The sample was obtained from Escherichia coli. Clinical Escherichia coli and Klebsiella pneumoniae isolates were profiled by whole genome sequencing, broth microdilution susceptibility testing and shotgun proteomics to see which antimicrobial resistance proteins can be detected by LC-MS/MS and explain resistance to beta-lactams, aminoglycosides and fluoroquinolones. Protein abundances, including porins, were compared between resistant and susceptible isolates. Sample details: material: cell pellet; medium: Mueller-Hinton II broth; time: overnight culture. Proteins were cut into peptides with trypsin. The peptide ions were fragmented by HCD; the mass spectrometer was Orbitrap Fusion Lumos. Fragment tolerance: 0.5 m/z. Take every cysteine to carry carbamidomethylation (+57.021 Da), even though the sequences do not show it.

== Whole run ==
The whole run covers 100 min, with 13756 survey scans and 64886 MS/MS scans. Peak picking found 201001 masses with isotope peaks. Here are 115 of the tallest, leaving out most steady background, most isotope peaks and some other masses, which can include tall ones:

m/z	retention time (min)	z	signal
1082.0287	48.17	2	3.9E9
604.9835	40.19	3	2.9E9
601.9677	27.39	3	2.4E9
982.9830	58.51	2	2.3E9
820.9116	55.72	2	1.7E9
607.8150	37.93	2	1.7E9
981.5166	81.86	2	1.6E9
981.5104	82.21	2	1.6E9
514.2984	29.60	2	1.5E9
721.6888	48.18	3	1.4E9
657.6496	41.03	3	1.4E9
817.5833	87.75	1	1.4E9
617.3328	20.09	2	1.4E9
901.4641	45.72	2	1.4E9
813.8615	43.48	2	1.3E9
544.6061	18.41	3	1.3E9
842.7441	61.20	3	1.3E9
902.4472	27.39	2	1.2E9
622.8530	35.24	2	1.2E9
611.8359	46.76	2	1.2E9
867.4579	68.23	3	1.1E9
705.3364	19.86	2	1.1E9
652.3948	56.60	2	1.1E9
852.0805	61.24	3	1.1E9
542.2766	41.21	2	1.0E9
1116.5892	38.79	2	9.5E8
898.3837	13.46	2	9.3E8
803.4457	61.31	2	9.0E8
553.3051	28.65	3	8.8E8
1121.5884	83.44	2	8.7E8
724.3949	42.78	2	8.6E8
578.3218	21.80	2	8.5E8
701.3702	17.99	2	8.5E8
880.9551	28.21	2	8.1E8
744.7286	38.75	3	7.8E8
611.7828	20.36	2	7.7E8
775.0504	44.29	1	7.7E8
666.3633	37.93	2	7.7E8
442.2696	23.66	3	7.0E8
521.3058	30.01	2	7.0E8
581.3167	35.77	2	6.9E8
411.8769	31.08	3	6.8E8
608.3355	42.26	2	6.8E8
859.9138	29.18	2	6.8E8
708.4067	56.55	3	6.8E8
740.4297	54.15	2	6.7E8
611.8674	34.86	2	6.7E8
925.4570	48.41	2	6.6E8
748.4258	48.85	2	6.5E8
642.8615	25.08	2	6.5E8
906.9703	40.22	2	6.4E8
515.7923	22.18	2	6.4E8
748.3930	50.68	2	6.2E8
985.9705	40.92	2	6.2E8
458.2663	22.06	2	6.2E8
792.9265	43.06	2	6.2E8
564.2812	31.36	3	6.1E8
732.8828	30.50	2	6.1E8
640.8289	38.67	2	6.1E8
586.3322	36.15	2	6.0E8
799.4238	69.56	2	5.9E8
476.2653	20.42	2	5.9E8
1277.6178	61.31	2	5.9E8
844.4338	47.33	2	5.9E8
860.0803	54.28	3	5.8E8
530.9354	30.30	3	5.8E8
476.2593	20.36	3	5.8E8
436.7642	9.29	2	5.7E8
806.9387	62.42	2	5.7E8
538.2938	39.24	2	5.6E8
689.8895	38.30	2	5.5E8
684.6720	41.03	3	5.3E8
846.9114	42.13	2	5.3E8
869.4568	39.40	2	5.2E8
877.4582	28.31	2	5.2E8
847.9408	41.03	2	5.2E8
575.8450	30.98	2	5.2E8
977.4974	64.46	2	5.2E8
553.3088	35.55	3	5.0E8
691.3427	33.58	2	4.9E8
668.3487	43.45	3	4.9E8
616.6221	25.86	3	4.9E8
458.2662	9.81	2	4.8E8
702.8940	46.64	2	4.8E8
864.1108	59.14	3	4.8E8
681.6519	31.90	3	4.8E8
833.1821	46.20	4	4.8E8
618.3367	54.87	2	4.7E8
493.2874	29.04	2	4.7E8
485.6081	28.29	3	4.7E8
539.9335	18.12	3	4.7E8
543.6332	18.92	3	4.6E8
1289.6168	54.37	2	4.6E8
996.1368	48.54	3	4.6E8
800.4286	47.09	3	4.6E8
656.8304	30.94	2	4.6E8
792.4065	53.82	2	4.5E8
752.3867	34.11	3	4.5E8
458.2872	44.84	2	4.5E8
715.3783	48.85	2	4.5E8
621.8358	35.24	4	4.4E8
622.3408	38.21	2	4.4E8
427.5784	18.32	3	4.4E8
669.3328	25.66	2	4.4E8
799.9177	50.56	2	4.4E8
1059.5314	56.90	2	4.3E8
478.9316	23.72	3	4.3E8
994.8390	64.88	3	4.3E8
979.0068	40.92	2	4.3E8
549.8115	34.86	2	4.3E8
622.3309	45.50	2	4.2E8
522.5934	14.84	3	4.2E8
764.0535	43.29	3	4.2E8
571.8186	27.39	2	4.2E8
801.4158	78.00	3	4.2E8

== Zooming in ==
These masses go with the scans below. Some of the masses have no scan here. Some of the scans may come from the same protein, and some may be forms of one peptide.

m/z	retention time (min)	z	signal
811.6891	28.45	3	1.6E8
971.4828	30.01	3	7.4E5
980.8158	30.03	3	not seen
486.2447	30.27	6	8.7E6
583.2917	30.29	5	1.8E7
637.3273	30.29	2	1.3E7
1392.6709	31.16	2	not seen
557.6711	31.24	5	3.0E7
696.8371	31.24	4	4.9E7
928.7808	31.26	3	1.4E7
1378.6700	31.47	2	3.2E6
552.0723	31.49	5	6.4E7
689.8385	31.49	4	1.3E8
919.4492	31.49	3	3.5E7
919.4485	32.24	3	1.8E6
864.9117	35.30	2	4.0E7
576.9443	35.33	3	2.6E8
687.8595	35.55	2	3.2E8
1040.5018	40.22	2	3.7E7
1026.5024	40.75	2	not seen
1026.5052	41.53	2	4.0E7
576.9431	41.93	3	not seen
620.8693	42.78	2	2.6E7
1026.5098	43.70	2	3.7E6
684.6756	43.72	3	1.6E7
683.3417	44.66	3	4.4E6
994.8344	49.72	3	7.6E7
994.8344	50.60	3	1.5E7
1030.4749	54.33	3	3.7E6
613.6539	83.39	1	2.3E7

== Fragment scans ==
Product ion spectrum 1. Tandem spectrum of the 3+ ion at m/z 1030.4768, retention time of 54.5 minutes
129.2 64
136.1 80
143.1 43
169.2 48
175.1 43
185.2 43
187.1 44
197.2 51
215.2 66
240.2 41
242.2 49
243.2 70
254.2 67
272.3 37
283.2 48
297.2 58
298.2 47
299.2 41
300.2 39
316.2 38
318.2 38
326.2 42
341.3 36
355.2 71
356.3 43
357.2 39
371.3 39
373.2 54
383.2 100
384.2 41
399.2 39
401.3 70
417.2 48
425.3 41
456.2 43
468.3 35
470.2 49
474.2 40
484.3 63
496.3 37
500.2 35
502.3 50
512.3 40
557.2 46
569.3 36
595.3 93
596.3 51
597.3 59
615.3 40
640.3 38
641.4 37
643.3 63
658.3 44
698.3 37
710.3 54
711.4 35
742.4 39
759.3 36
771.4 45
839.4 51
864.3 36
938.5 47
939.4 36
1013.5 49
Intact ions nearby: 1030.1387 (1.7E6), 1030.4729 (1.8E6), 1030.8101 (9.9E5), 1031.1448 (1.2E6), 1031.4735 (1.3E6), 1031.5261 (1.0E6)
Assigned peaks: 175.1: y1 +R, 371.3: b4, 470.2: b5 +V, 742.4: b8 +GTN, 1013.5: b11 +TIG
Rank 1: NGQAVGTNTIGSSEACM[Oxidation]LGGMAMKW[Trp->Kynurenin]RWR
Posterior probability: 0.15
Not ruled out: NGQAVGTNTIGSSEACMLGGMAM[Oxidation]KW[Trp->Kynurenin]RWR (confidence 0.05); NGQAVGTNTIGSSEACMLGGM[Oxidation]AMKW[Trp->Kynurenin]RWR (confidence 0.05)
Source protein: Glutamate decarboxylase beta (gadB, P69911) (or a close relative), if the peptide is right

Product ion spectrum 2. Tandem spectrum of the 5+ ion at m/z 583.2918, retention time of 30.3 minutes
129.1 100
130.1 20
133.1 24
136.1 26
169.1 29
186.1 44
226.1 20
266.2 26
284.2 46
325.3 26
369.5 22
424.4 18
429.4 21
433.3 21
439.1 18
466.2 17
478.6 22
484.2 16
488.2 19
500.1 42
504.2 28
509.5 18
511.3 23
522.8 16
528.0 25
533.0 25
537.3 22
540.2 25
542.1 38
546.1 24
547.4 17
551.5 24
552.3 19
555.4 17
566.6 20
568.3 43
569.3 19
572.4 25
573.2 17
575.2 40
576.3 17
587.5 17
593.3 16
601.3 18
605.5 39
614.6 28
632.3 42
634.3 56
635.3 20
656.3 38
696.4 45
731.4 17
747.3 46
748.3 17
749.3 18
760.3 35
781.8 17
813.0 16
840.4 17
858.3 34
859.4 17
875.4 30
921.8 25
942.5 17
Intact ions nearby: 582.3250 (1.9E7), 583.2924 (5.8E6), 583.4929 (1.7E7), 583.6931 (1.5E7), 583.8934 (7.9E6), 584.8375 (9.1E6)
Assigned peaks: 284.2: y2 +HK, 634.3: y4 +CW[Trp->Kynurenin], 747.3: y5 +I, 875.4: y6 +Q, 504.2: b4, 575.2: b5 +A, 632.3: b6 +G, 760.3: b7 +K, 429.4: b8++ +P, 537.3: b10++ +TD, 601.3: b11++ +K, 813.0: b15++, 840.4: b8-NH3, 129.1: a1 or y1-H2O, 576.3: b5 isotope, 635.3: y4 isotope, 748.3: y5 isotope
Rank 1: RM[Oxidation]EAAGKPTDKPNLVCGPVQICW[Trp->Kynurenin]HK
Posterior probability: 0.90
Source protein: Glutamate decarboxylase beta (gadB, P69911) (or a close relative)

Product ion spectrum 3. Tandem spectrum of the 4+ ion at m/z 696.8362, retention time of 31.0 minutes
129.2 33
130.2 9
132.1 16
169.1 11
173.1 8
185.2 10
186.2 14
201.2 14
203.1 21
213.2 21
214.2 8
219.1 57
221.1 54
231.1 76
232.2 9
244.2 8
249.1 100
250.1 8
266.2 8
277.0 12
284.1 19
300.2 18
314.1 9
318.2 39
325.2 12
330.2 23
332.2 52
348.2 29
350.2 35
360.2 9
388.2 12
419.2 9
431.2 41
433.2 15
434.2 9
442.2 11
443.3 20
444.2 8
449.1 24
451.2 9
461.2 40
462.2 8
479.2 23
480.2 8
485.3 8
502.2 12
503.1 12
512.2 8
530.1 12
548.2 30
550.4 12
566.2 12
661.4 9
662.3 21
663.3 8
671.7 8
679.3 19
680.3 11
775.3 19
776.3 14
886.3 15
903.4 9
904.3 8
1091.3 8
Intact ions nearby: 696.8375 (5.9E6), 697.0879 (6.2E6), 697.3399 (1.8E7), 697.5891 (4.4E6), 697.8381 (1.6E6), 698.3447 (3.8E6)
Assigned peaks: 284.1: y2 +HK, 502.2: y3 +W[Dioxidation], 662.3: y4 +C, 775.3: y5 +I, 388.2: y5++, 903.4: y6 +Q, 550.4: y8++ +PV, 1091.3: y18++, 277.0: b2 +M[Oxidation]E, 348.2: b3 +A, 419.2: b4 +A, 129.2: y1-H2O, 266.2: y2-H2O, 485.3: y3-NH3, 886.3: y6-NH3, 330.2: b3-H2O, 249.1: a2, 663.3: y4 isotope
Rank 1: M[Oxidation]EAAGKPTDKPNLVCGPVQICW[Dioxidation]HK
Posterior probability: 0.90
Source protein: Glutamate decarboxylase beta (gadB, P69911) (or a close relative)

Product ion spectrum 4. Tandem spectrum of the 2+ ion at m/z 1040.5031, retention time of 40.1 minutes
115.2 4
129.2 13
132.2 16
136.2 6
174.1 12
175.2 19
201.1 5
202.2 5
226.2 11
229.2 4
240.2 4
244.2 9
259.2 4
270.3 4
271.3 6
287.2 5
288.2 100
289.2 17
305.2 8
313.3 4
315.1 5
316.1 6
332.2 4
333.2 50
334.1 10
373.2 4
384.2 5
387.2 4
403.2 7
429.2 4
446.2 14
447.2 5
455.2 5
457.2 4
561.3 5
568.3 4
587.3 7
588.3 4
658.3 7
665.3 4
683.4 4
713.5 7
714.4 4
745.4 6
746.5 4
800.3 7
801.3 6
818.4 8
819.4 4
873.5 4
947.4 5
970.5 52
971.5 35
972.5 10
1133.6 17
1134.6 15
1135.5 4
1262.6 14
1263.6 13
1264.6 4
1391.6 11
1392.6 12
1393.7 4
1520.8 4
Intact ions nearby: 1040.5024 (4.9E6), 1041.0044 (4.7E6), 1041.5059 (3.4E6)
Assigned peaks: 175.2: y1 +R, 288.2: y2 +L, 403.2: y3 +D, 587.3: y5 +AI, 658.3: y6 +A, 745.4: y7 +S, 873.5: y8 +Q, 970.5: y9 +P, 1133.6: y10 +Y, 1262.6: y11 +E, 1391.6: y12 +E, 333.2: b2 +NW[Dioxidation], 446.2: b3 +I, 561.3: b4 +D, 818.4: b6 +KE, 947.4: b7 +E, 270.3: y2-H2O, 315.1: b2-H2O, 316.1: b2-NH3, 429.2: b3-NH3, 800.3: b6-H2O, 305.2: a2, 136.2: immonium Y, 447.2: b3 isotope, 746.5: y7 isotope, 819.4: b6 isotope, 971.5: y9 isotope, 1134.6: y10 isotope, 1263.6: y11 isotope
Rank 1: NW[Dioxidation]IDKEEYPQSAAIDLR
Posterior probability: 0.90
Source protein: Glutamate decarboxylase beta (gadB, P69911) (or a close relative)

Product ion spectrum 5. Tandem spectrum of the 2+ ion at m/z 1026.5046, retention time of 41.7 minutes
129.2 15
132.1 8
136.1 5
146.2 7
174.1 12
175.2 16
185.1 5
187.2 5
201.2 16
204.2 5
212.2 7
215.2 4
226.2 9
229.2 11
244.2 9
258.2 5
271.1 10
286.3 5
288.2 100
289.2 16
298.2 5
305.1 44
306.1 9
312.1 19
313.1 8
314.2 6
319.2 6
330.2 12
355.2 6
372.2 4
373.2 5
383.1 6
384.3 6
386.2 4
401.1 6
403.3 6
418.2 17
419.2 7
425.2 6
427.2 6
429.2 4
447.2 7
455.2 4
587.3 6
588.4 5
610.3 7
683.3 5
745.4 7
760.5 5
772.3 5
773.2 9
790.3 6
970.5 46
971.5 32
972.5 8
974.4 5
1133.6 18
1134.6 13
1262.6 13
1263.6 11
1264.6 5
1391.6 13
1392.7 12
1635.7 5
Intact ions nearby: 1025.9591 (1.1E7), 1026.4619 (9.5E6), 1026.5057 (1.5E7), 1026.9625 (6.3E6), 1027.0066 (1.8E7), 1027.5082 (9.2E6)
Against scan 4, this peptide measures about 28.00 Da lighter. Recurring here: that scan's y2, y3, y5, y7, y9, y10, y11 and y12. Moved by the same mass: that scan's b2 to 305.1, b3 to 418.2, b6 to 790.3.
Assigned peaks: 175.2: y1 +R, 288.2: y2 +L, 403.3: y3 +D, 587.3: y5 +AI, 745.4: y7 +SA, 970.5: y9 +PQ, 1133.6: y10 +Y, 1262.6: y11 +E, 1391.6: y12 +E, 305.1: b2 +NW[Trp->Kynurenin], 418.2: b3 +I, 790.3: b6 +DKE, 271.1: y2-NH3, 386.2: y3-NH3, 401.1: b3-NH3, 772.3: b6-H2O, 773.2: b6-NH3, 136.1: immonium Y, 419.2: b3 isotope, 971.5: y9 isotope, 1134.6: y10 isotope, 1263.6: y11 isotope, 1392.7: y12 isotope
Rank 1: NW[Trp->Kynurenin]IDKEEYPQSAAIDLR
Posterior probability: 0.90
Source protein: Glutamate decarboxylase beta (gadB, P69911) (or a close relative)

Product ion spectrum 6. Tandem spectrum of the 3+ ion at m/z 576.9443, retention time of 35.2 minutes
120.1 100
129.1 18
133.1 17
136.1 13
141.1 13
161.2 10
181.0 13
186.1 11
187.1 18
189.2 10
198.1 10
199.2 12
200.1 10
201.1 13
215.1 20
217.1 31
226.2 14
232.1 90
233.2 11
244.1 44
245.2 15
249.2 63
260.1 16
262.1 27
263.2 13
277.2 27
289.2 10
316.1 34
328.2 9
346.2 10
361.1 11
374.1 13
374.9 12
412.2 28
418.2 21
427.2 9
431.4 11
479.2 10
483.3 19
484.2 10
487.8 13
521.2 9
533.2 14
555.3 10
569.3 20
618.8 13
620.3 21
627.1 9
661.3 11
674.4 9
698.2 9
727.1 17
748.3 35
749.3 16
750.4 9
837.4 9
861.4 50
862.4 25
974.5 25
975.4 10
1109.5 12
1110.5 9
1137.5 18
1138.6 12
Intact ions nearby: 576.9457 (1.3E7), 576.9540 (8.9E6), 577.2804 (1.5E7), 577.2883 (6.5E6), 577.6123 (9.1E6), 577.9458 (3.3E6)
Assigned peaks: 244.1: y2 +PK, 412.2: y4 +PA, 483.3: y5 +A, 620.3: y6 +H, 260.1: b2 +CV, 374.1: b3 +N, 521.2: b4 +M[Oxidation], 129.1: y1-H2O, 226.2: y2-H2O, 133.1: a1, 232.1: a2, 346.2: a3, 555.3: b9++ or y10++, 1109.5: b9 or y10
Rank 1: CVNM[Oxidation]VADLW[Trp->Kynurenin]HAPAPK
Posterior probability: 0.85
Source protein: Glutamate decarboxylase beta (gadB, P69911) (or a close relative)

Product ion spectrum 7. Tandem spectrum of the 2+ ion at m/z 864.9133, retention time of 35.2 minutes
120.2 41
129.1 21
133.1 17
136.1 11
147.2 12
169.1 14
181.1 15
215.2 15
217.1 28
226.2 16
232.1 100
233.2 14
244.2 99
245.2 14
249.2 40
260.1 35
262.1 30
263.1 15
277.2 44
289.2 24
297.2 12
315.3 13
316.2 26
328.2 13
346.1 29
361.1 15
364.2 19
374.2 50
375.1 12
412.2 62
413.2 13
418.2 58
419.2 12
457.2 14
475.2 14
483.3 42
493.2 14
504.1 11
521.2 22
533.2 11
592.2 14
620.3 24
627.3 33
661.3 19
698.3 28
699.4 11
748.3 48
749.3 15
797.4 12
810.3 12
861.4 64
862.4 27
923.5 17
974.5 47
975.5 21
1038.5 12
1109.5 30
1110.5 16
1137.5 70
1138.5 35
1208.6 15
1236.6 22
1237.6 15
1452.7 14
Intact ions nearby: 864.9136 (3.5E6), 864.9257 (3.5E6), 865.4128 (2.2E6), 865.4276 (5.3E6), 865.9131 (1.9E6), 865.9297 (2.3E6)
The same neutral mass as scan 6, at another charge and at about the same time. The peaks in common include scan 6's b2, b3, b4, y2, y4 and y5.
Assigned peaks: 147.2: y1 +K, 244.2: y2 +P, 315.3: y3 +A, 412.2: y4 +P, 483.3: y5 +A, 810.3: y7 +W[Trp->Kynurenin]H, 923.5: y8 +L, 1038.5: y9 +D, 1109.5: y10 +A, 1208.6: y11 +V, 260.1: b2 +CV, 374.2: b3 +N, 521.2: b4 +M[Oxidation], 129.1: y1-H2O, 226.2: y2-H2O, 297.2: y3-H2O, 1452.7: y13-NH3, 504.1: b4-NH3, 133.1: a1, 232.1: a2, 346.1: a3, 493.2: a4, 592.2: a5, 620.3: y6 or b5, 375.1: b3 isotope, 413.2: y4 isotope, 1110.5: y10 isotope
Rank 1: CVNM[Oxidation]VADLW[Trp->Kynurenin]HAPAPK
Posterior probability: 0.90
Source protein: Glutamate decarboxylase beta (gadB, P69911) (or a close relative)

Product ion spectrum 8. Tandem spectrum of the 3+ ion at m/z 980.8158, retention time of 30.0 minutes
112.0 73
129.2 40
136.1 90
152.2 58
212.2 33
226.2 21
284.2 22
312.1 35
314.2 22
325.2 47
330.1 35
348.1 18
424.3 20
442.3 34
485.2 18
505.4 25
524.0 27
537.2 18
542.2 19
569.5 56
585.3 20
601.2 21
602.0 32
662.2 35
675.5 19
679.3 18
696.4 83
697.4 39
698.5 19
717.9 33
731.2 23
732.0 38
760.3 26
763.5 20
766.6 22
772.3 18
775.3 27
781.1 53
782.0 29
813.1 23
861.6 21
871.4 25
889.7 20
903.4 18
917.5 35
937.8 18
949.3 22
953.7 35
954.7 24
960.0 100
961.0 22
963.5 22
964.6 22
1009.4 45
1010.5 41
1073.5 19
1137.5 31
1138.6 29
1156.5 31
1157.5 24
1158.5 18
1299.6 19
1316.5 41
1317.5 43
Assigned peaks: 284.2: y2 +HK, 662.2: y4 +CW[Dioxidation], 775.3: y5 +I, 903.4: y6 +Q, 1156.5: y9 +GPV, 1316.5: y10 +C, 760.3: b7, 1073.5: b10 +PTD, 537.2: b10++, 601.2: b11++ +K, 763.5: b14++ +PNL, 485.2: y3-NH3, 1299.6: y10-NH3, 129.2: a1 or y1-H2O, 813.1: b15++ or y21+++, 1157.5: y9 isotope, 1317.5: y10 isotope
Rank 1: RM[Oxidation]EAAGKPTDKPNLVCGPVQICW[Dioxidation]HK
Posterior probability: 0.40
Source protein: Glutamate decarboxylase beta (gadB, P69911) (or a close relative), if the peptide is right

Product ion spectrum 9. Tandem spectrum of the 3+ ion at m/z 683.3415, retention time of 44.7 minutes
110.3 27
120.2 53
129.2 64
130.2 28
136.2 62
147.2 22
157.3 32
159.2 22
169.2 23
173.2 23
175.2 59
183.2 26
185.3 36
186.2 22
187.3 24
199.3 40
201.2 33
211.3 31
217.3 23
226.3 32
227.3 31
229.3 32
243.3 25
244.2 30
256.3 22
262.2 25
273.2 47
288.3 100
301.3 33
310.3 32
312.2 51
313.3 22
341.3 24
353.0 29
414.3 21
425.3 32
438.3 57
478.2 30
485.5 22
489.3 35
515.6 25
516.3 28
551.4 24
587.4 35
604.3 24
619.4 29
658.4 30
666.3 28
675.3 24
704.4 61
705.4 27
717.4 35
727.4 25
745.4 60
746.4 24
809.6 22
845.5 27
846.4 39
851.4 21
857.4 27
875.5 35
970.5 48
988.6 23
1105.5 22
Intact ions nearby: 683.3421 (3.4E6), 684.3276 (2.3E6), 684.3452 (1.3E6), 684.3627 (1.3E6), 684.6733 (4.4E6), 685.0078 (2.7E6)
Against scan 5, this peptide measures about 3.99 Da lighter. Shared peaks include scan 5's y1, y2, y5, y7 and y9. Moved by the same mass: scan 5's b2 to 301.3, b3 to 414.3.
Assigned peaks: 175.2: y1 +R, 288.3: y2 +L, 516.3: y4 +ID, 587.4: y5 +A, 658.4: y6 +A, 745.4: y7 +S, 970.5: y9 +PQ, 301.3: b2 +NW, 414.3: b3 +I, 727.4: y7-H2O, 273.2: a2, 136.2: immonium Y, 159.2: immonium W, 746.4: y7 isotope
Rank 1: NWIDKEEYPQSAAIDLR
Posterior probability: 0.99
Source protein: Glutamate decarboxylase beta (gadB, P69911) (or a close relative)

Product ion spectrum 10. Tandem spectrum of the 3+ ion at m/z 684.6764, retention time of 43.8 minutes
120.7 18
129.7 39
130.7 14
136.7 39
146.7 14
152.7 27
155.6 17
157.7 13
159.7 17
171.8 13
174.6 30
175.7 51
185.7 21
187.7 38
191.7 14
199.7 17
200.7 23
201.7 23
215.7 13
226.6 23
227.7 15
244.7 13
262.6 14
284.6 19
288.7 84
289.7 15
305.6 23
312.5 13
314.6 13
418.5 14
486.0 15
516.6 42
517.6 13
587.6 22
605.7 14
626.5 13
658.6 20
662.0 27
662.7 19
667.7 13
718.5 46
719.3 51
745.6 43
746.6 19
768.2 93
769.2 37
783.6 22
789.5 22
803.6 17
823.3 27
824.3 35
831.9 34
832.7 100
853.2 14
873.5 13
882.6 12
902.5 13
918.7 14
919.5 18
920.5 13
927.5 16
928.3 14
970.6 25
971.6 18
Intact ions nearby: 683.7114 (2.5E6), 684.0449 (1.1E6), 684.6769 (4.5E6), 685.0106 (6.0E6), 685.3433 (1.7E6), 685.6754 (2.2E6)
The same neutral mass as scan 5, at another charge, but 2 min later. Recurring here: scan 5's b3, y2, y5, y7 and y9.
Assigned peaks: 288.7: y2 +LR, 516.6: y4 +ID, 587.6: y5 +A, 658.6: y6 +A, 745.6: y7 +S, 873.5: y8 +Q, 970.6: y9 +P, 486.0: y9++, 418.5: b3 +NW[Trp->Kynurenin]I, 919.5: b7, 517.6: y4 isotope, 746.6: y7 isotope, 920.5: b7 isotope, 971.6: y9 isotope
Rank 1: NW[Trp->Kynurenin]IDKEEYPQSAAIDLR
Posterior probability: 0.85
Source protein: Glutamate decarboxylase beta (gadB, P69911) (or a close relative)

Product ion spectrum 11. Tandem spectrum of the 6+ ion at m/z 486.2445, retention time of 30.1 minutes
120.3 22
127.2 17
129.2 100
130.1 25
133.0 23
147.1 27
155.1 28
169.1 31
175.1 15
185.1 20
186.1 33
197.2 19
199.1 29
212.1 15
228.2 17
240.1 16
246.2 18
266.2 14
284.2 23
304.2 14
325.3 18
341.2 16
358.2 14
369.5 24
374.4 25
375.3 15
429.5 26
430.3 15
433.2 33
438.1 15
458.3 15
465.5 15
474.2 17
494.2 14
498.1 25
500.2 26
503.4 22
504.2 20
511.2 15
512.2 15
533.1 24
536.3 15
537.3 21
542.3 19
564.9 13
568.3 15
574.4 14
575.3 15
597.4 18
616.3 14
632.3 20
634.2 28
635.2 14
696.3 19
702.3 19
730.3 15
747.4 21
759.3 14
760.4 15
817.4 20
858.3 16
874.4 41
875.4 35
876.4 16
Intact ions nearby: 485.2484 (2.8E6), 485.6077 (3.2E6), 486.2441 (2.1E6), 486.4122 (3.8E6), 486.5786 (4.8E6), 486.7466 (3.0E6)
Same neutral mass as scan 2, at another charge and at about the same time. Recurring here: that scan's b5, b6, b7, b10++, y2, y4, y5 and y6.
Assigned peaks: 147.1: y1 +K, 284.2: y2 +H, 474.2: y3 +W[Trp->Kynurenin], 634.2: y4 +C, 747.4: y5 +I, 374.4: y5++, 875.4: y6 +Q, 564.9: y9++ +GPV, 304.2: b2 +RM[Oxidation], 433.2: b3 +E, 575.3: b5 +AA, 632.3: b6 +G, 760.4: b7 +K, 537.3: b10++ +PTD, 266.2: y2-H2O, 129.2: a1 or y1-H2O, 635.2: y4 isotope, 876.4: y6 isotope
Rank 1: RM[Oxidation]EAAGKPTDKPNLVCGPVQICW[Trp->Kynurenin]HK
Posterior probability: 0.90
Source protein: Glutamate decarboxylase beta (gadB, P69911) (or a close relative)

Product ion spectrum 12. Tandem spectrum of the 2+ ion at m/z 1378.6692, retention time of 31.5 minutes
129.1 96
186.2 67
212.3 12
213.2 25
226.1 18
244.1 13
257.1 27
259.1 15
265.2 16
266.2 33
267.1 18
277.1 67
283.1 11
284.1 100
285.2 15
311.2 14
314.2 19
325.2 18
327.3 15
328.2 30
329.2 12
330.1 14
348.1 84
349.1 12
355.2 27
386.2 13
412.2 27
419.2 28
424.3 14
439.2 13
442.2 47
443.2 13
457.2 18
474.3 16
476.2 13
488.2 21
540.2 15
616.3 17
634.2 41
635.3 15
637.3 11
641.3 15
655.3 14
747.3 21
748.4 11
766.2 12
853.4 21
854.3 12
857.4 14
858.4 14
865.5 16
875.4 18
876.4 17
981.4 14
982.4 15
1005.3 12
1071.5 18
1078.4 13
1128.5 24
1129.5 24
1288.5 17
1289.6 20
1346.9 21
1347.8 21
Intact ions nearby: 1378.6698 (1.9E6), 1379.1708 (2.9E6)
Compared with scan 2, the neutral mass is about 156.10 Da lighter. Shared peaks include that scan's y2, y4, y5 and y6. Shifted by that mass: scan 2's b4 to 348.1 (b3 here), b5 to 419.2 (b4 here), b6 to 476.2 (b5 here).
Assigned peaks: 284.1: y2 +HK, 474.3: y3 +W[Trp->Kynurenin], 634.2: y4 +C, 747.3: y5 +I, 875.4: y6 +Q, 1071.5: y8 +PV, 1128.5: y9 +G, 1288.5: y10 +C, 277.1: b2 +M[Oxidation]E, 348.1: b3 +A, 419.2: b4 +A, 476.2: b5 +G, 129.1: y1-H2O, 266.2: y2-H2O, 616.3: y4-H2O, 857.4: y6-H2O, 858.4: y6-NH3, 259.1: b2-H2O, 330.1: b3-H2O, 635.3: y4 isotope, 748.4: y5 isotope
Rank 1: M[Oxidation]EAAGKPTDKPNLVCGPVQICW[Trp->Kynurenin]HK
Posterior probability: 0.90
Source protein: Glutamate decarboxylase beta (gadB, P69911) (or a close relative)

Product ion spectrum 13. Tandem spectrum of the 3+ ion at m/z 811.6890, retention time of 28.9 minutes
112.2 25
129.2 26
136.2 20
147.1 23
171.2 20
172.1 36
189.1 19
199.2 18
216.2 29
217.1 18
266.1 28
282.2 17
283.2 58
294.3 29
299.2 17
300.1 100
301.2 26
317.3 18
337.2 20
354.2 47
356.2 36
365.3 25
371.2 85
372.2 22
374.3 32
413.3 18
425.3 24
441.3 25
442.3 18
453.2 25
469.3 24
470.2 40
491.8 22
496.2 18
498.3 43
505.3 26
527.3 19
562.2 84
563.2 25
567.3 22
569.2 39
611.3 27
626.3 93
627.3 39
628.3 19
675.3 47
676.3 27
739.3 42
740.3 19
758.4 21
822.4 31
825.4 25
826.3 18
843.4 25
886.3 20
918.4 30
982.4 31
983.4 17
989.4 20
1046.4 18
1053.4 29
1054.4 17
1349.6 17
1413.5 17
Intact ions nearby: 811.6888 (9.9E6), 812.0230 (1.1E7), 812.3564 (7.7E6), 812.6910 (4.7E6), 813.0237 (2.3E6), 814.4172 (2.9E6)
Assigned peaks: 147.1: y1 +K, 294.3: y2 +M[Oxidation], 365.3: y3 +A, 496.2: y4 +M, 886.3: y8, 1046.4: y9 +C, 739.3: y14++, 982.4: y19++, 172.1: b2 +NG, 300.1: b3 +Q, 371.2: b4 +A, 470.2: b5 +V, 527.3: b6 +G, 843.4: b9 +TNT, 129.2: y1-H2O, 282.2: b3-H2O, 283.2: b3-NH3, 354.2: b4-NH3, 453.2: b5-NH3, 611.3: b7-NH3, 825.4: b9-H2O, 372.2: b4 isotope
Rank 1: NGQAVGTNTIGSSEACM[Dioxidation]LGGMAM[Oxidation]K
Posterior probability: 0.70
Not ruled out: NGQAVGTNTIGSSEACMLGGM[Dioxidation]AM[Oxidation]K (confidence 0.15)
Source protein: Glutamate decarboxylase beta (gadB, P69911) (or a close relative)

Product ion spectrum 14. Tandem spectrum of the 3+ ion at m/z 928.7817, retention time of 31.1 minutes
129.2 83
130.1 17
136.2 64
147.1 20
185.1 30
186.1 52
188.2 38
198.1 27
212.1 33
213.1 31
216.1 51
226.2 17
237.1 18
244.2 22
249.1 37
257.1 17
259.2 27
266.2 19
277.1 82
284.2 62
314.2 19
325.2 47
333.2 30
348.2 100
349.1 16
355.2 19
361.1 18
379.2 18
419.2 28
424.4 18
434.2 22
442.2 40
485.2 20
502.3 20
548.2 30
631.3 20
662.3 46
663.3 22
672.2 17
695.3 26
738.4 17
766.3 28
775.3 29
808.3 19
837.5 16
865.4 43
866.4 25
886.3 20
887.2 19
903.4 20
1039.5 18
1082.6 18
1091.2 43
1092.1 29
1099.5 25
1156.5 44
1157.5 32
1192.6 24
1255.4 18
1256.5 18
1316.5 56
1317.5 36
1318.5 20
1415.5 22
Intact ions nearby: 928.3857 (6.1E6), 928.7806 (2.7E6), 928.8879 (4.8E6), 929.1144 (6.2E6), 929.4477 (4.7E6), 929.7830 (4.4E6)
Same neutral mass as scan 3, at another charge and at about the same time. Shared peaks include scan 3's b3, b4, y2, y3, y4, y5, y6 and y18++.
Assigned peaks: 147.1: y1 +K, 284.2: y2 +H, 502.3: y3 +W[Dioxidation], 662.3: y4 +C, 775.3: y5 +I, 903.4: y6 +Q, 1099.5: y8 +PV, 1156.5: y9 +G, 1316.5: y10 +C, 1415.5: y11 +V, 548.2: y13+++ +NL, 1091.2: y18++, 277.1: b2 +M[Oxidation]E, 348.2: b3 +A, 419.2: b4 +A, 1256.5: b12, 129.2: y1-H2O, 266.2: y2-H2O, 485.2: y3-NH3, 886.3: y6-NH3, 249.1: a2, 663.3: y4 isotope, 1157.5: y9 isotope, 1317.5: y10 isotope
Rank 1: M[Oxidation]EAAGKPTDKPNLVCGPVQICW[Dioxidation]HK
Posterior probability: 0.90
Source protein: Glutamate decarboxylase beta (gadB, P69911) (or a close relative)

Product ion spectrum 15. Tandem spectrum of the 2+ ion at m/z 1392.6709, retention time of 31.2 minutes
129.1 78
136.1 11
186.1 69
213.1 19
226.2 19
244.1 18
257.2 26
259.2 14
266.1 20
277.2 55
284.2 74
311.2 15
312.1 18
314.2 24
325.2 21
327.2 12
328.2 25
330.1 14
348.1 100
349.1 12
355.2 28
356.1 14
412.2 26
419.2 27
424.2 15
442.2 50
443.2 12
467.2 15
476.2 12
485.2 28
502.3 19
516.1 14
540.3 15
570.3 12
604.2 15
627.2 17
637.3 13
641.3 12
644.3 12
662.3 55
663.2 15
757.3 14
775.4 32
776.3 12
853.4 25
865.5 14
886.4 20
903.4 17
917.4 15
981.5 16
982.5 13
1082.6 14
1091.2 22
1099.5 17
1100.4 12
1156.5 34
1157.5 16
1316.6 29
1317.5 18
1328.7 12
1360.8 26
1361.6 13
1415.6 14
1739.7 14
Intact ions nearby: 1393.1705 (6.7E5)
The same neutral mass as scan 14, at another charge and at about the same time. Shared peaks include scan 14's y4, y5, y6, y8, y9, y10, y11 and y18++.
Assigned peaks: 284.2: y2 +HK, 502.3: y3 +W[Dioxidation], 662.3: y4 +C, 775.4: y5 +I, 903.4: y6 +Q, 1099.5: y8 +PV, 1156.5: y9 +G, 1316.6: y10 +C, 1415.6: y11 +V, 1739.7: y14 +PNL, 1091.2: y18++, 277.2: b2 +M[Oxidation]E, 348.1: b3 +A, 419.2: b4 +A, 476.2: b5 +G, 604.2: b6 +K, 917.4: b9 +PTD, 129.1: y1-H2O, 266.1: y2-H2O, 485.2: y3-NH3, 644.3: y4-H2O, 757.3: y5-H2O, 886.4: y6-NH3, 259.2: b2-H2O, 330.1: b3-H2O, 663.2: y4 isotope, 776.3: y5 isotope, 1100.4: y8 isotope, 1157.5: y9 isotope, 1317.5: y10 isotope
Rank 1: M[Oxidation]EAAGKPTDKPNLVCGPVQICW[Dioxidation]HK
Posterior probability: 0.90
Source protein: Glutamate decarboxylase beta (gadB, P69911) (or a close relative)

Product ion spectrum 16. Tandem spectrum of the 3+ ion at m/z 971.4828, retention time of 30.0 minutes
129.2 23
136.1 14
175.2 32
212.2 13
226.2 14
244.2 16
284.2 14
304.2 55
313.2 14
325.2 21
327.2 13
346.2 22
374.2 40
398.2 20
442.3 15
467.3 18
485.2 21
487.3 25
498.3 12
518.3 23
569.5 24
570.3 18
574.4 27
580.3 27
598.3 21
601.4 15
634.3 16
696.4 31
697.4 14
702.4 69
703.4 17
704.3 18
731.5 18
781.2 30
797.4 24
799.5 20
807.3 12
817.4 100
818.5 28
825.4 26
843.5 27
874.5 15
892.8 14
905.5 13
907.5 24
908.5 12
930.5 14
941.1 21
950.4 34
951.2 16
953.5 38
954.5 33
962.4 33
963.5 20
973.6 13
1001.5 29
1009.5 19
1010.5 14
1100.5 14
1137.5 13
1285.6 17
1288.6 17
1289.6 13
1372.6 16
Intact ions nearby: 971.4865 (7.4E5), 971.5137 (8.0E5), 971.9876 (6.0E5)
Assigned peaks: 284.2: y2 +HK, 634.3: y4 +CW[Trp->Kynurenin], 374.2: y5++ +I, 1288.6: y10, 304.2: b2 +RM[Oxidation], 601.4: b11++, 892.8: b16++, 930.5: a9, 129.2: a1 or y1-H2O, 1289.6: y10 isotope
Rank 1: RM[Oxidation]EAAGKPTDKPNLVCGPVQICW[Trp->Kynurenin]HK
Posterior probability: 0.25
Source protein: Glutamate decarboxylase beta (gadB, P69911) (or a close relative), if the peptide is right

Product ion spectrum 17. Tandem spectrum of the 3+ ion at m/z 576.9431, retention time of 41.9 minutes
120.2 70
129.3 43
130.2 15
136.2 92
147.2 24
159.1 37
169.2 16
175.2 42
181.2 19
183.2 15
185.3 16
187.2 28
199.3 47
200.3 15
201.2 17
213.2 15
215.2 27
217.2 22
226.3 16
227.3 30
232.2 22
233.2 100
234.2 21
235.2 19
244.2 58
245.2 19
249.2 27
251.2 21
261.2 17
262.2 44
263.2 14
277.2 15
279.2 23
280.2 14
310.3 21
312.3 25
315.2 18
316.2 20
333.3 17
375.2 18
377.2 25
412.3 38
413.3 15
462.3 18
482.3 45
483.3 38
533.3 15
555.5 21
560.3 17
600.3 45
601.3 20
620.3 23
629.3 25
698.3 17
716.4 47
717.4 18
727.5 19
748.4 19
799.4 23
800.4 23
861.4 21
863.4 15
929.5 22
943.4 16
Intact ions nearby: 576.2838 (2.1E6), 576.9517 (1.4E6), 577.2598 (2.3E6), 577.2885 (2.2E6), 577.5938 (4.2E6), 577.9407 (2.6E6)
Same precursor as scan 6, but 7 min later. Shared peaks include scan 6's y2, y4, y5 and y6.
Assigned peaks: 147.2: y1 +K, 244.2: y2 +P, 315.2: y3 +A, 412.3: y4 +P, 483.3: y5 +A, 620.3: y6 +H, 462.3: y8++ +LW[Trp->Kynurenin], 232.2: a2, 555.5: y10++ or b9++, 413.3: y4 isotope
Rank 1: CVNM[Oxidation]VADLW[Trp->Kynurenin]HAPAPK
Posterior probability: 0.85
Source protein: Glutamate decarboxylase beta (gadB, P69911) (or a close relative)

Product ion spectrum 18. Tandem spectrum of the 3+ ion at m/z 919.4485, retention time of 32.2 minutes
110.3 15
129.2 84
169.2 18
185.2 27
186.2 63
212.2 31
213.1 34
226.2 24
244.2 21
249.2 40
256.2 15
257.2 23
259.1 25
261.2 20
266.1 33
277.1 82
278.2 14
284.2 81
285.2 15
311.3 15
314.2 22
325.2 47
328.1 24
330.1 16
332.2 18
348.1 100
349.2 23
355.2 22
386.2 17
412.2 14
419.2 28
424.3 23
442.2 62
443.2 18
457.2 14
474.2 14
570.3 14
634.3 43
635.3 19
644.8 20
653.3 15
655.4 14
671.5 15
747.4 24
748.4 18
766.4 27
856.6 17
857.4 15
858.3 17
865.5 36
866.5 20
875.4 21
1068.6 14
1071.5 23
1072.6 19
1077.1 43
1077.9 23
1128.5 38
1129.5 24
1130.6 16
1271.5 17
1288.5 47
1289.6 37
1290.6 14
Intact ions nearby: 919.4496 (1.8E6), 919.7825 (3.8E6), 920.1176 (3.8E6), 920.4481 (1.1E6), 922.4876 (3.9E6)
The same neutral mass as scan 12, in a different charge state. Recurring here: that scan's y2, y3, y4, y5, y6, y8, y9 and y10.
Assigned peaks: 284.2: y2 +HK, 474.2: y3 +W[Trp->Kynurenin], 634.3: y4 +C, 747.4: y5 +I, 875.4: y6 +Q, 1071.5: y8 +PV, 1128.5: y9 +G, 1288.5: y10 +C, 644.8: y10++, 856.6: y14++, 1077.1: y18++, 277.1: b2 +M[Oxidation]E, 348.1: b3 +A, 419.2: b4 +A, 129.2: y1-H2O, 266.1: y2-H2O, 259.1: b2-H2O, 330.1: b3-H2O, 249.2: a2, 457.2: y3-NH3 or b13+++, 635.3: y4 isotope, 1072.6: y8 isotope, 1129.5: y9 isotope, 1289.6: y10 isotope
Rank 1: M[Oxidation]EAAGKPTDKPNLVCGPVQICW[Trp->Kynurenin]HK
Posterior probability: 0.90
Source protein: Glutamate decarboxylase beta (gadB, P69911) (or a close relative)

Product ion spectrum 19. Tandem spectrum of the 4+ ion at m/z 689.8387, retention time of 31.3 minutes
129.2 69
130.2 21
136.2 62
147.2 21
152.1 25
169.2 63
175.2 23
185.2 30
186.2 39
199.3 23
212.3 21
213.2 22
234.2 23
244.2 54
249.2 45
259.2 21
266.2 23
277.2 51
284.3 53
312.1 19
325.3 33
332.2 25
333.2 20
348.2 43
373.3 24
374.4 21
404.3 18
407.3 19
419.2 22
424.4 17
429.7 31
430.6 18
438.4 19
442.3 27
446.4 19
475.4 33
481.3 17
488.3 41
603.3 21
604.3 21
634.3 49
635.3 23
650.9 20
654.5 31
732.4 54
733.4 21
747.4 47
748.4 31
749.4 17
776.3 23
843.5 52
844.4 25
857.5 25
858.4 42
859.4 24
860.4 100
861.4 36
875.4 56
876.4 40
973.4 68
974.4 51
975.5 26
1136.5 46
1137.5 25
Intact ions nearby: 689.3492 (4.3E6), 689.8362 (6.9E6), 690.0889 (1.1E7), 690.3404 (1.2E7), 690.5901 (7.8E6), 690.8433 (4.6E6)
The same neutral mass as scan 12, at another charge and at about the same time. Recurring here: scan 12's b2, b3, b4, y2, y4, y5 and y6.
Assigned peaks: 147.2: y1 +K, 284.3: y2 +H, 634.3: y4 +CW[Trp->Kynurenin], 747.4: y5 +I, 875.4: y6 +Q, 438.4: y6++, 277.2: b2 +M[Oxidation]E, 348.2: b3 +A, 419.2: b4 +A, 604.3: b6 +GK, 843.5: b16++, 266.2: y2-H2O, 857.5: y6-H2O, 259.2: b2-H2O, 249.2: a2, 635.3: y4 isotope, 876.4: y6 isotope
Rank 1: M[Oxidation]EAAGKPTDKPNLVCGPVQICW[Trp->Kynurenin]HK
Posterior probability: 0.90
Source protein: Glutamate decarboxylase beta (gadB, P69911) (or a close relative)

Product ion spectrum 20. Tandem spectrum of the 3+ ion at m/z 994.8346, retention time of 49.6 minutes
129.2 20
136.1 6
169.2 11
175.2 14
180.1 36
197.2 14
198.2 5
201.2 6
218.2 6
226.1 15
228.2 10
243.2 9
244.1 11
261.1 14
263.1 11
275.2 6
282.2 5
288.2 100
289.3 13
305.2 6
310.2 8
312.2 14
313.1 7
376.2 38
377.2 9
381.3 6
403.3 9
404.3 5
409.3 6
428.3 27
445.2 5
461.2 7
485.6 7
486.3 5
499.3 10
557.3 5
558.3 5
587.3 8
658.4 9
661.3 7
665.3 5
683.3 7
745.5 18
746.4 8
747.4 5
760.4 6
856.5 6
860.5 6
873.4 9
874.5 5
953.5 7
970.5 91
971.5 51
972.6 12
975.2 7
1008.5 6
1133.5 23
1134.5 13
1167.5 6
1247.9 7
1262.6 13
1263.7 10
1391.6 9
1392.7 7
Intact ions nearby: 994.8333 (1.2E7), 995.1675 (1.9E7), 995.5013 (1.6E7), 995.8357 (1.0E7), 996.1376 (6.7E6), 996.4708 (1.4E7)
Relative to scan 10, this peptide measures about 930.47 Da heavier. Recurring here: that scan's y2, y5, y6, y7, y8 and y9.
Assigned peaks: 175.2: y1 +R, 288.2: y2 +L, 403.3: y3 +D, 587.3: y5 +AI, 658.4: y6 +A, 745.5: y7 +S, 873.4: y8 +Q, 970.5: y9 +P, 1133.5: y10 +Y, 1262.6: y11 +E, 1391.6: y12 +E, 760.4: y13++ +K, 261.1: b2 +LM[Oxidation], 376.2: b3 +D, 499.3: y4-NH3, 856.5: y8-NH3, 953.5: y9-NH3, 243.2: b2-H2O, 244.1: b2-NH3, 461.2: a4, 661.3: a6, 136.1: immonium Y, 377.2: b3 isotope, 746.4: y7 isotope, 971.5: y9 isotope, 1134.5: y10 isotope, 1263.7: y11 isotope, 1392.7: y12 isotope
Rank 1: LM[Oxidation]DLSINKNW[Trp->Kynurenin]IDKEEYPQSAAIDLR
Posterior probability: 0.75
Source protein: Glutamate decarboxylase beta (gadB, P69911) (or a close relative), if the peptide is right

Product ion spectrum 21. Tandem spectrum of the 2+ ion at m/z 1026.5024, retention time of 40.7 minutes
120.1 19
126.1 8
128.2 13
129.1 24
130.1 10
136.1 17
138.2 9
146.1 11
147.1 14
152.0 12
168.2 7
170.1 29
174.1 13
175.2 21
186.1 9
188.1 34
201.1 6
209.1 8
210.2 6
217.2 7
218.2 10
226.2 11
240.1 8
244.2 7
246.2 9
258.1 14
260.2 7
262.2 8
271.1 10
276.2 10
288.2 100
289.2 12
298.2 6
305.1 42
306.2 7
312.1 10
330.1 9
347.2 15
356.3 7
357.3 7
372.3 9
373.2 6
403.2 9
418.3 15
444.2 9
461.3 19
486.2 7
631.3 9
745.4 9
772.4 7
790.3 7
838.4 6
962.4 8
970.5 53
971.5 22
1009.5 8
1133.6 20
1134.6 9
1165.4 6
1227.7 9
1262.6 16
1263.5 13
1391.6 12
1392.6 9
The same precursor as scan 5. Recurring here: that scan's y1, y2, y3, y7, y9, y10, y11 and y12.
Assigned peaks: 175.2: y1 +R, 288.2: y2 +L, 403.2: y3 +D, 745.4: y7, 970.5: y9 +PQ, 486.2: y9++, 1133.6: y10 +Y, 1262.6: y11 +E, 1391.6: y12 +E, 305.1: b2 +NW[Trp->Kynurenin], 418.3: b3 +I, 790.3: b6 +DKE, 271.1: y2-NH3, 772.4: b6-H2O, 136.1: immonium Y, 971.5: y9 isotope, 1134.6: y10 isotope, 1263.5: y11 isotope, 1392.6: y12 isotope
Rank 1: NW[Trp->Kynurenin]IDKEEYPQSAAIDLR
Posterior probability: 0.90
Source protein: Glutamate decarboxylase beta (gadB, P69911) (or a close relative)

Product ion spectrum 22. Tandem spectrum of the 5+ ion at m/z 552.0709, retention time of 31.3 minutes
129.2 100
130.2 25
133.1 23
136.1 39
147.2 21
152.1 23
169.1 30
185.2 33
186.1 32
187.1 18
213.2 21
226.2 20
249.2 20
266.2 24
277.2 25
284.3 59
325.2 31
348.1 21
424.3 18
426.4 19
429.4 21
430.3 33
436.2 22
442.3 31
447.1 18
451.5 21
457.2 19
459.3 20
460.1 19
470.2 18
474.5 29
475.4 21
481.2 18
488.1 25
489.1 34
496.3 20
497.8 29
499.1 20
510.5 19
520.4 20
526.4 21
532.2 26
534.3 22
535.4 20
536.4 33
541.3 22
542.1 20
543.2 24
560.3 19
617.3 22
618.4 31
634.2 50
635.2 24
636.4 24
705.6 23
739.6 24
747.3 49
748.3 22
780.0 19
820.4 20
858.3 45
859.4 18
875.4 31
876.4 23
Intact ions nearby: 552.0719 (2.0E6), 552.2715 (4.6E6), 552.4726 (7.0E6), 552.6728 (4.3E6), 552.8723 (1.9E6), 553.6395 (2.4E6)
The same neutral mass as scan 18, at another charge. Shared peaks include that scan's b2, b3, y2, y4, y5 and y6.
Assigned peaks: 147.2: y1 +K, 284.3: y2 +H, 634.2: y4 +CW[Trp->Kynurenin], 747.3: y5 +I, 875.4: y6 +Q, 536.4: y8++ +PV, 277.2: b2 +M[Oxidation]E, 348.1: b3 +A, 459.3: b9++, 129.2: y1-H2O, 266.2: y2-H2O, 249.2: a2, 457.2: y3-NH3 or b13+++, 635.2: y4 isotope, 748.3: y5 isotope
Rank 1: M[Oxidation]EAAGKPTDKPNLVCGPVQICW[Trp->Kynurenin]HK
Posterior probability: 0.90
Source protein: Glutamate decarboxylase beta (gadB, P69911) (or a close relative)

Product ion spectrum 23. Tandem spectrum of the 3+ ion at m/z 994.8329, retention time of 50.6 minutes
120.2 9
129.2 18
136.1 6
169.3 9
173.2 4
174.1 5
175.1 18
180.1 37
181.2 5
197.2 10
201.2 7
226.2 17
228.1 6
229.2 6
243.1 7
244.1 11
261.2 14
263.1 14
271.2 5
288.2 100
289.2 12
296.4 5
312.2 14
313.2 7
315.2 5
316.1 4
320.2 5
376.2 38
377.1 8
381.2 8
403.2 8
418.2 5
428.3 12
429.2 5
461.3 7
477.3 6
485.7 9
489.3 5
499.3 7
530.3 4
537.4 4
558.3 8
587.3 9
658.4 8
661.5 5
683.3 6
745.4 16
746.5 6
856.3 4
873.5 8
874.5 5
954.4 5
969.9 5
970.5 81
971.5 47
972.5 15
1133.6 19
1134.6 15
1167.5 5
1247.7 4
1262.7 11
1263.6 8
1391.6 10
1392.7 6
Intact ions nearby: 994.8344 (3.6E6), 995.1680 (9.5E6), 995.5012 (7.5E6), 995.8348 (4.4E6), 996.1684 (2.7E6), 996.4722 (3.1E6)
Compared with scan 10, the neutral mass is about 930.47 Da heavier. The peaks in common include scan 10's y2, y5, y6, y7, y8, y9 and y9++.
Assigned peaks: 175.1: y1 +R, 288.2: y2 +L, 403.2: y3 +D, 587.3: y5 +AI, 658.4: y6 +A, 745.4: y7 +S, 873.5: y8 +Q, 970.5: y9 +P, 485.7: y9++, 1133.6: y10 +Y, 1262.7: y11 +E, 1391.6: y12 +E, 1247.7: y21++, 261.2: b2 +LM[Oxidation], 376.2: b3 +D, 489.3: b4 +L, 271.2: y2-NH3, 499.3: y4-NH3, 243.1: b2-H2O, 244.1: b2-NH3, 558.3: b5-H2O, 461.3: a4, 136.1: immonium Y, 377.1: b3 isotope, 746.5: y7 isotope, 971.5: y9 isotope, 1134.6: y10 isotope, 1263.6: y11 isotope, 1392.7: y12 isotope
Rank 1: LM[Oxidation]DLSINKNW[Trp->Kynurenin]IDKEEYPQSAAIDLR
Posterior probability: 0.80
Source protein: Glutamate decarboxylase beta (gadB, P69911) (or a close relative), if the peptide is right

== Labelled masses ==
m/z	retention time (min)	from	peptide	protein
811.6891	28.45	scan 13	NGQAVGTNTIGSSEACM[Dioxidation]LGGMAM[Oxidation]K (site uncertain)	gadB (or a close relative)
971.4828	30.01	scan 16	RM[Oxidation]EAAGKPTDKPNLVCGPVQICW[Trp->Kynurenin]HK (only a guess)	gadB (or a close relative), if the peptide is right
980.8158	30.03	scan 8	RM[Oxidation]EAAGKPTDKPNLVCGPVQICW[Dioxidation]HK (only a guess)	gadB (or a close relative), if the peptide is right
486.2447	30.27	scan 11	RM[Oxidation]EAAGKPTDKPNLVCGPVQICW[Trp->Kynurenin]HK	gadB (or a close relative)
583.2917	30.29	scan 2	RM[Oxidation]EAAGKPTDKPNLVCGPVQICW[Trp->Kynurenin]HK	gadB (or a close relative)
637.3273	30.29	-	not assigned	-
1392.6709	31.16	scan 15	M[Oxidation]EAAGKPTDKPNLVCGPVQICW[Dioxidation]HK	gadB (or a close relative)
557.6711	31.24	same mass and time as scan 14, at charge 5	M[Oxidation]EAAGKPTDKPNLVCGPVQICW[Dioxidation]HK	gadB (or a close relative)
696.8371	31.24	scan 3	M[Oxidation]EAAGKPTDKPNLVCGPVQICW[Dioxidation]HK	gadB (or a close relative)
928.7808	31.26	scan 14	M[Oxidation]EAAGKPTDKPNLVCGPVQICW[Dioxidation]HK	gadB (or a close relative)
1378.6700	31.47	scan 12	M[Oxidation]EAAGKPTDKPNLVCGPVQICW[Trp->Kynurenin]HK	gadB (or a close relative)
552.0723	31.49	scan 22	M[Oxidation]EAAGKPTDKPNLVCGPVQICW[Trp->Kynurenin]HK	gadB (or a close relative)
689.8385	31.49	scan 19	M[Oxidation]EAAGKPTDKPNLVCGPVQICW[Trp->Kynurenin]HK	gadB (or a close relative)
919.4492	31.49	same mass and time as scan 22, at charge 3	M[Oxidation]EAAGKPTDKPNLVCGPVQICW[Trp->Kynurenin]HK	gadB (or a close relative)
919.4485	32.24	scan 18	M[Oxidation]EAAGKPTDKPNLVCGPVQICW[Trp->Kynurenin]HK	gadB (or a close relative)
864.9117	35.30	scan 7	CVNM[Oxidation]VADLW[Trp->Kynurenin]HAPAPK	gadB (or a close relative)
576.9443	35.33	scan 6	CVNM[Oxidation]VADLW[Trp->Kynurenin]HAPAPK	gadB (or a close relative)
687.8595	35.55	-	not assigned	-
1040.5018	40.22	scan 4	NW[Dioxidation]IDKEEYPQSAAIDLR	gadB (or a close relative)
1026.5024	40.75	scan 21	NW[Trp->Kynurenin]IDKEEYPQSAAIDLR	gadB (or a close relative)
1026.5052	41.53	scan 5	NW[Trp->Kynurenin]IDKEEYPQSAAIDLR	gadB (or a close relative)
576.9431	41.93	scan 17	CVNM[Oxidation]VADLW[Trp->Kynurenin]HAPAPK	gadB (or a close relative)
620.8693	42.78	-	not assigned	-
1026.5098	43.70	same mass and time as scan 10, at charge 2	NW[Trp->Kynurenin]IDKEEYPQSAAIDLR	gadB (or a close relative)
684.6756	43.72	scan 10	NW[Trp->Kynurenin]IDKEEYPQSAAIDLR	gadB (or a close relative)
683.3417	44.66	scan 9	NWIDKEEYPQSAAIDLR	gadB (or a close relative)
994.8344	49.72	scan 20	LM[Oxidation]DLSINKNW[Trp->Kynurenin]IDKEEYPQSAAIDLR (uncertain)	gadB (or a close relative), if the peptide is right
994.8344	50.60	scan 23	LM[Oxidation]DLSINKNW[Trp->Kynurenin]IDKEEYPQSAAIDLR (uncertain)	gadB (or a close relative), if the peptide is right
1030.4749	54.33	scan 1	NGQAVGTNTIGSSEACM[Oxidation]LGGMAMKW[Trp->Kynurenin]RWR (only a guess)	gadB (or a close relative), if the peptide is right
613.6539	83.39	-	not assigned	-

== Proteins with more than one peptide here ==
- Scans 2, 3, 4, 5, 6, 7, 9, 10, 11, 12, 13, 14, 15, 17, 18, 19, 21 and 22: 5 peptides of Glutamate decarboxylase beta (gadB, P69911). These scans cover residues 83-138 and 144-168 of its 466 residues. Each could also come from a close relative. Scans 1, 8, 16, 20 and 23 may belong here too.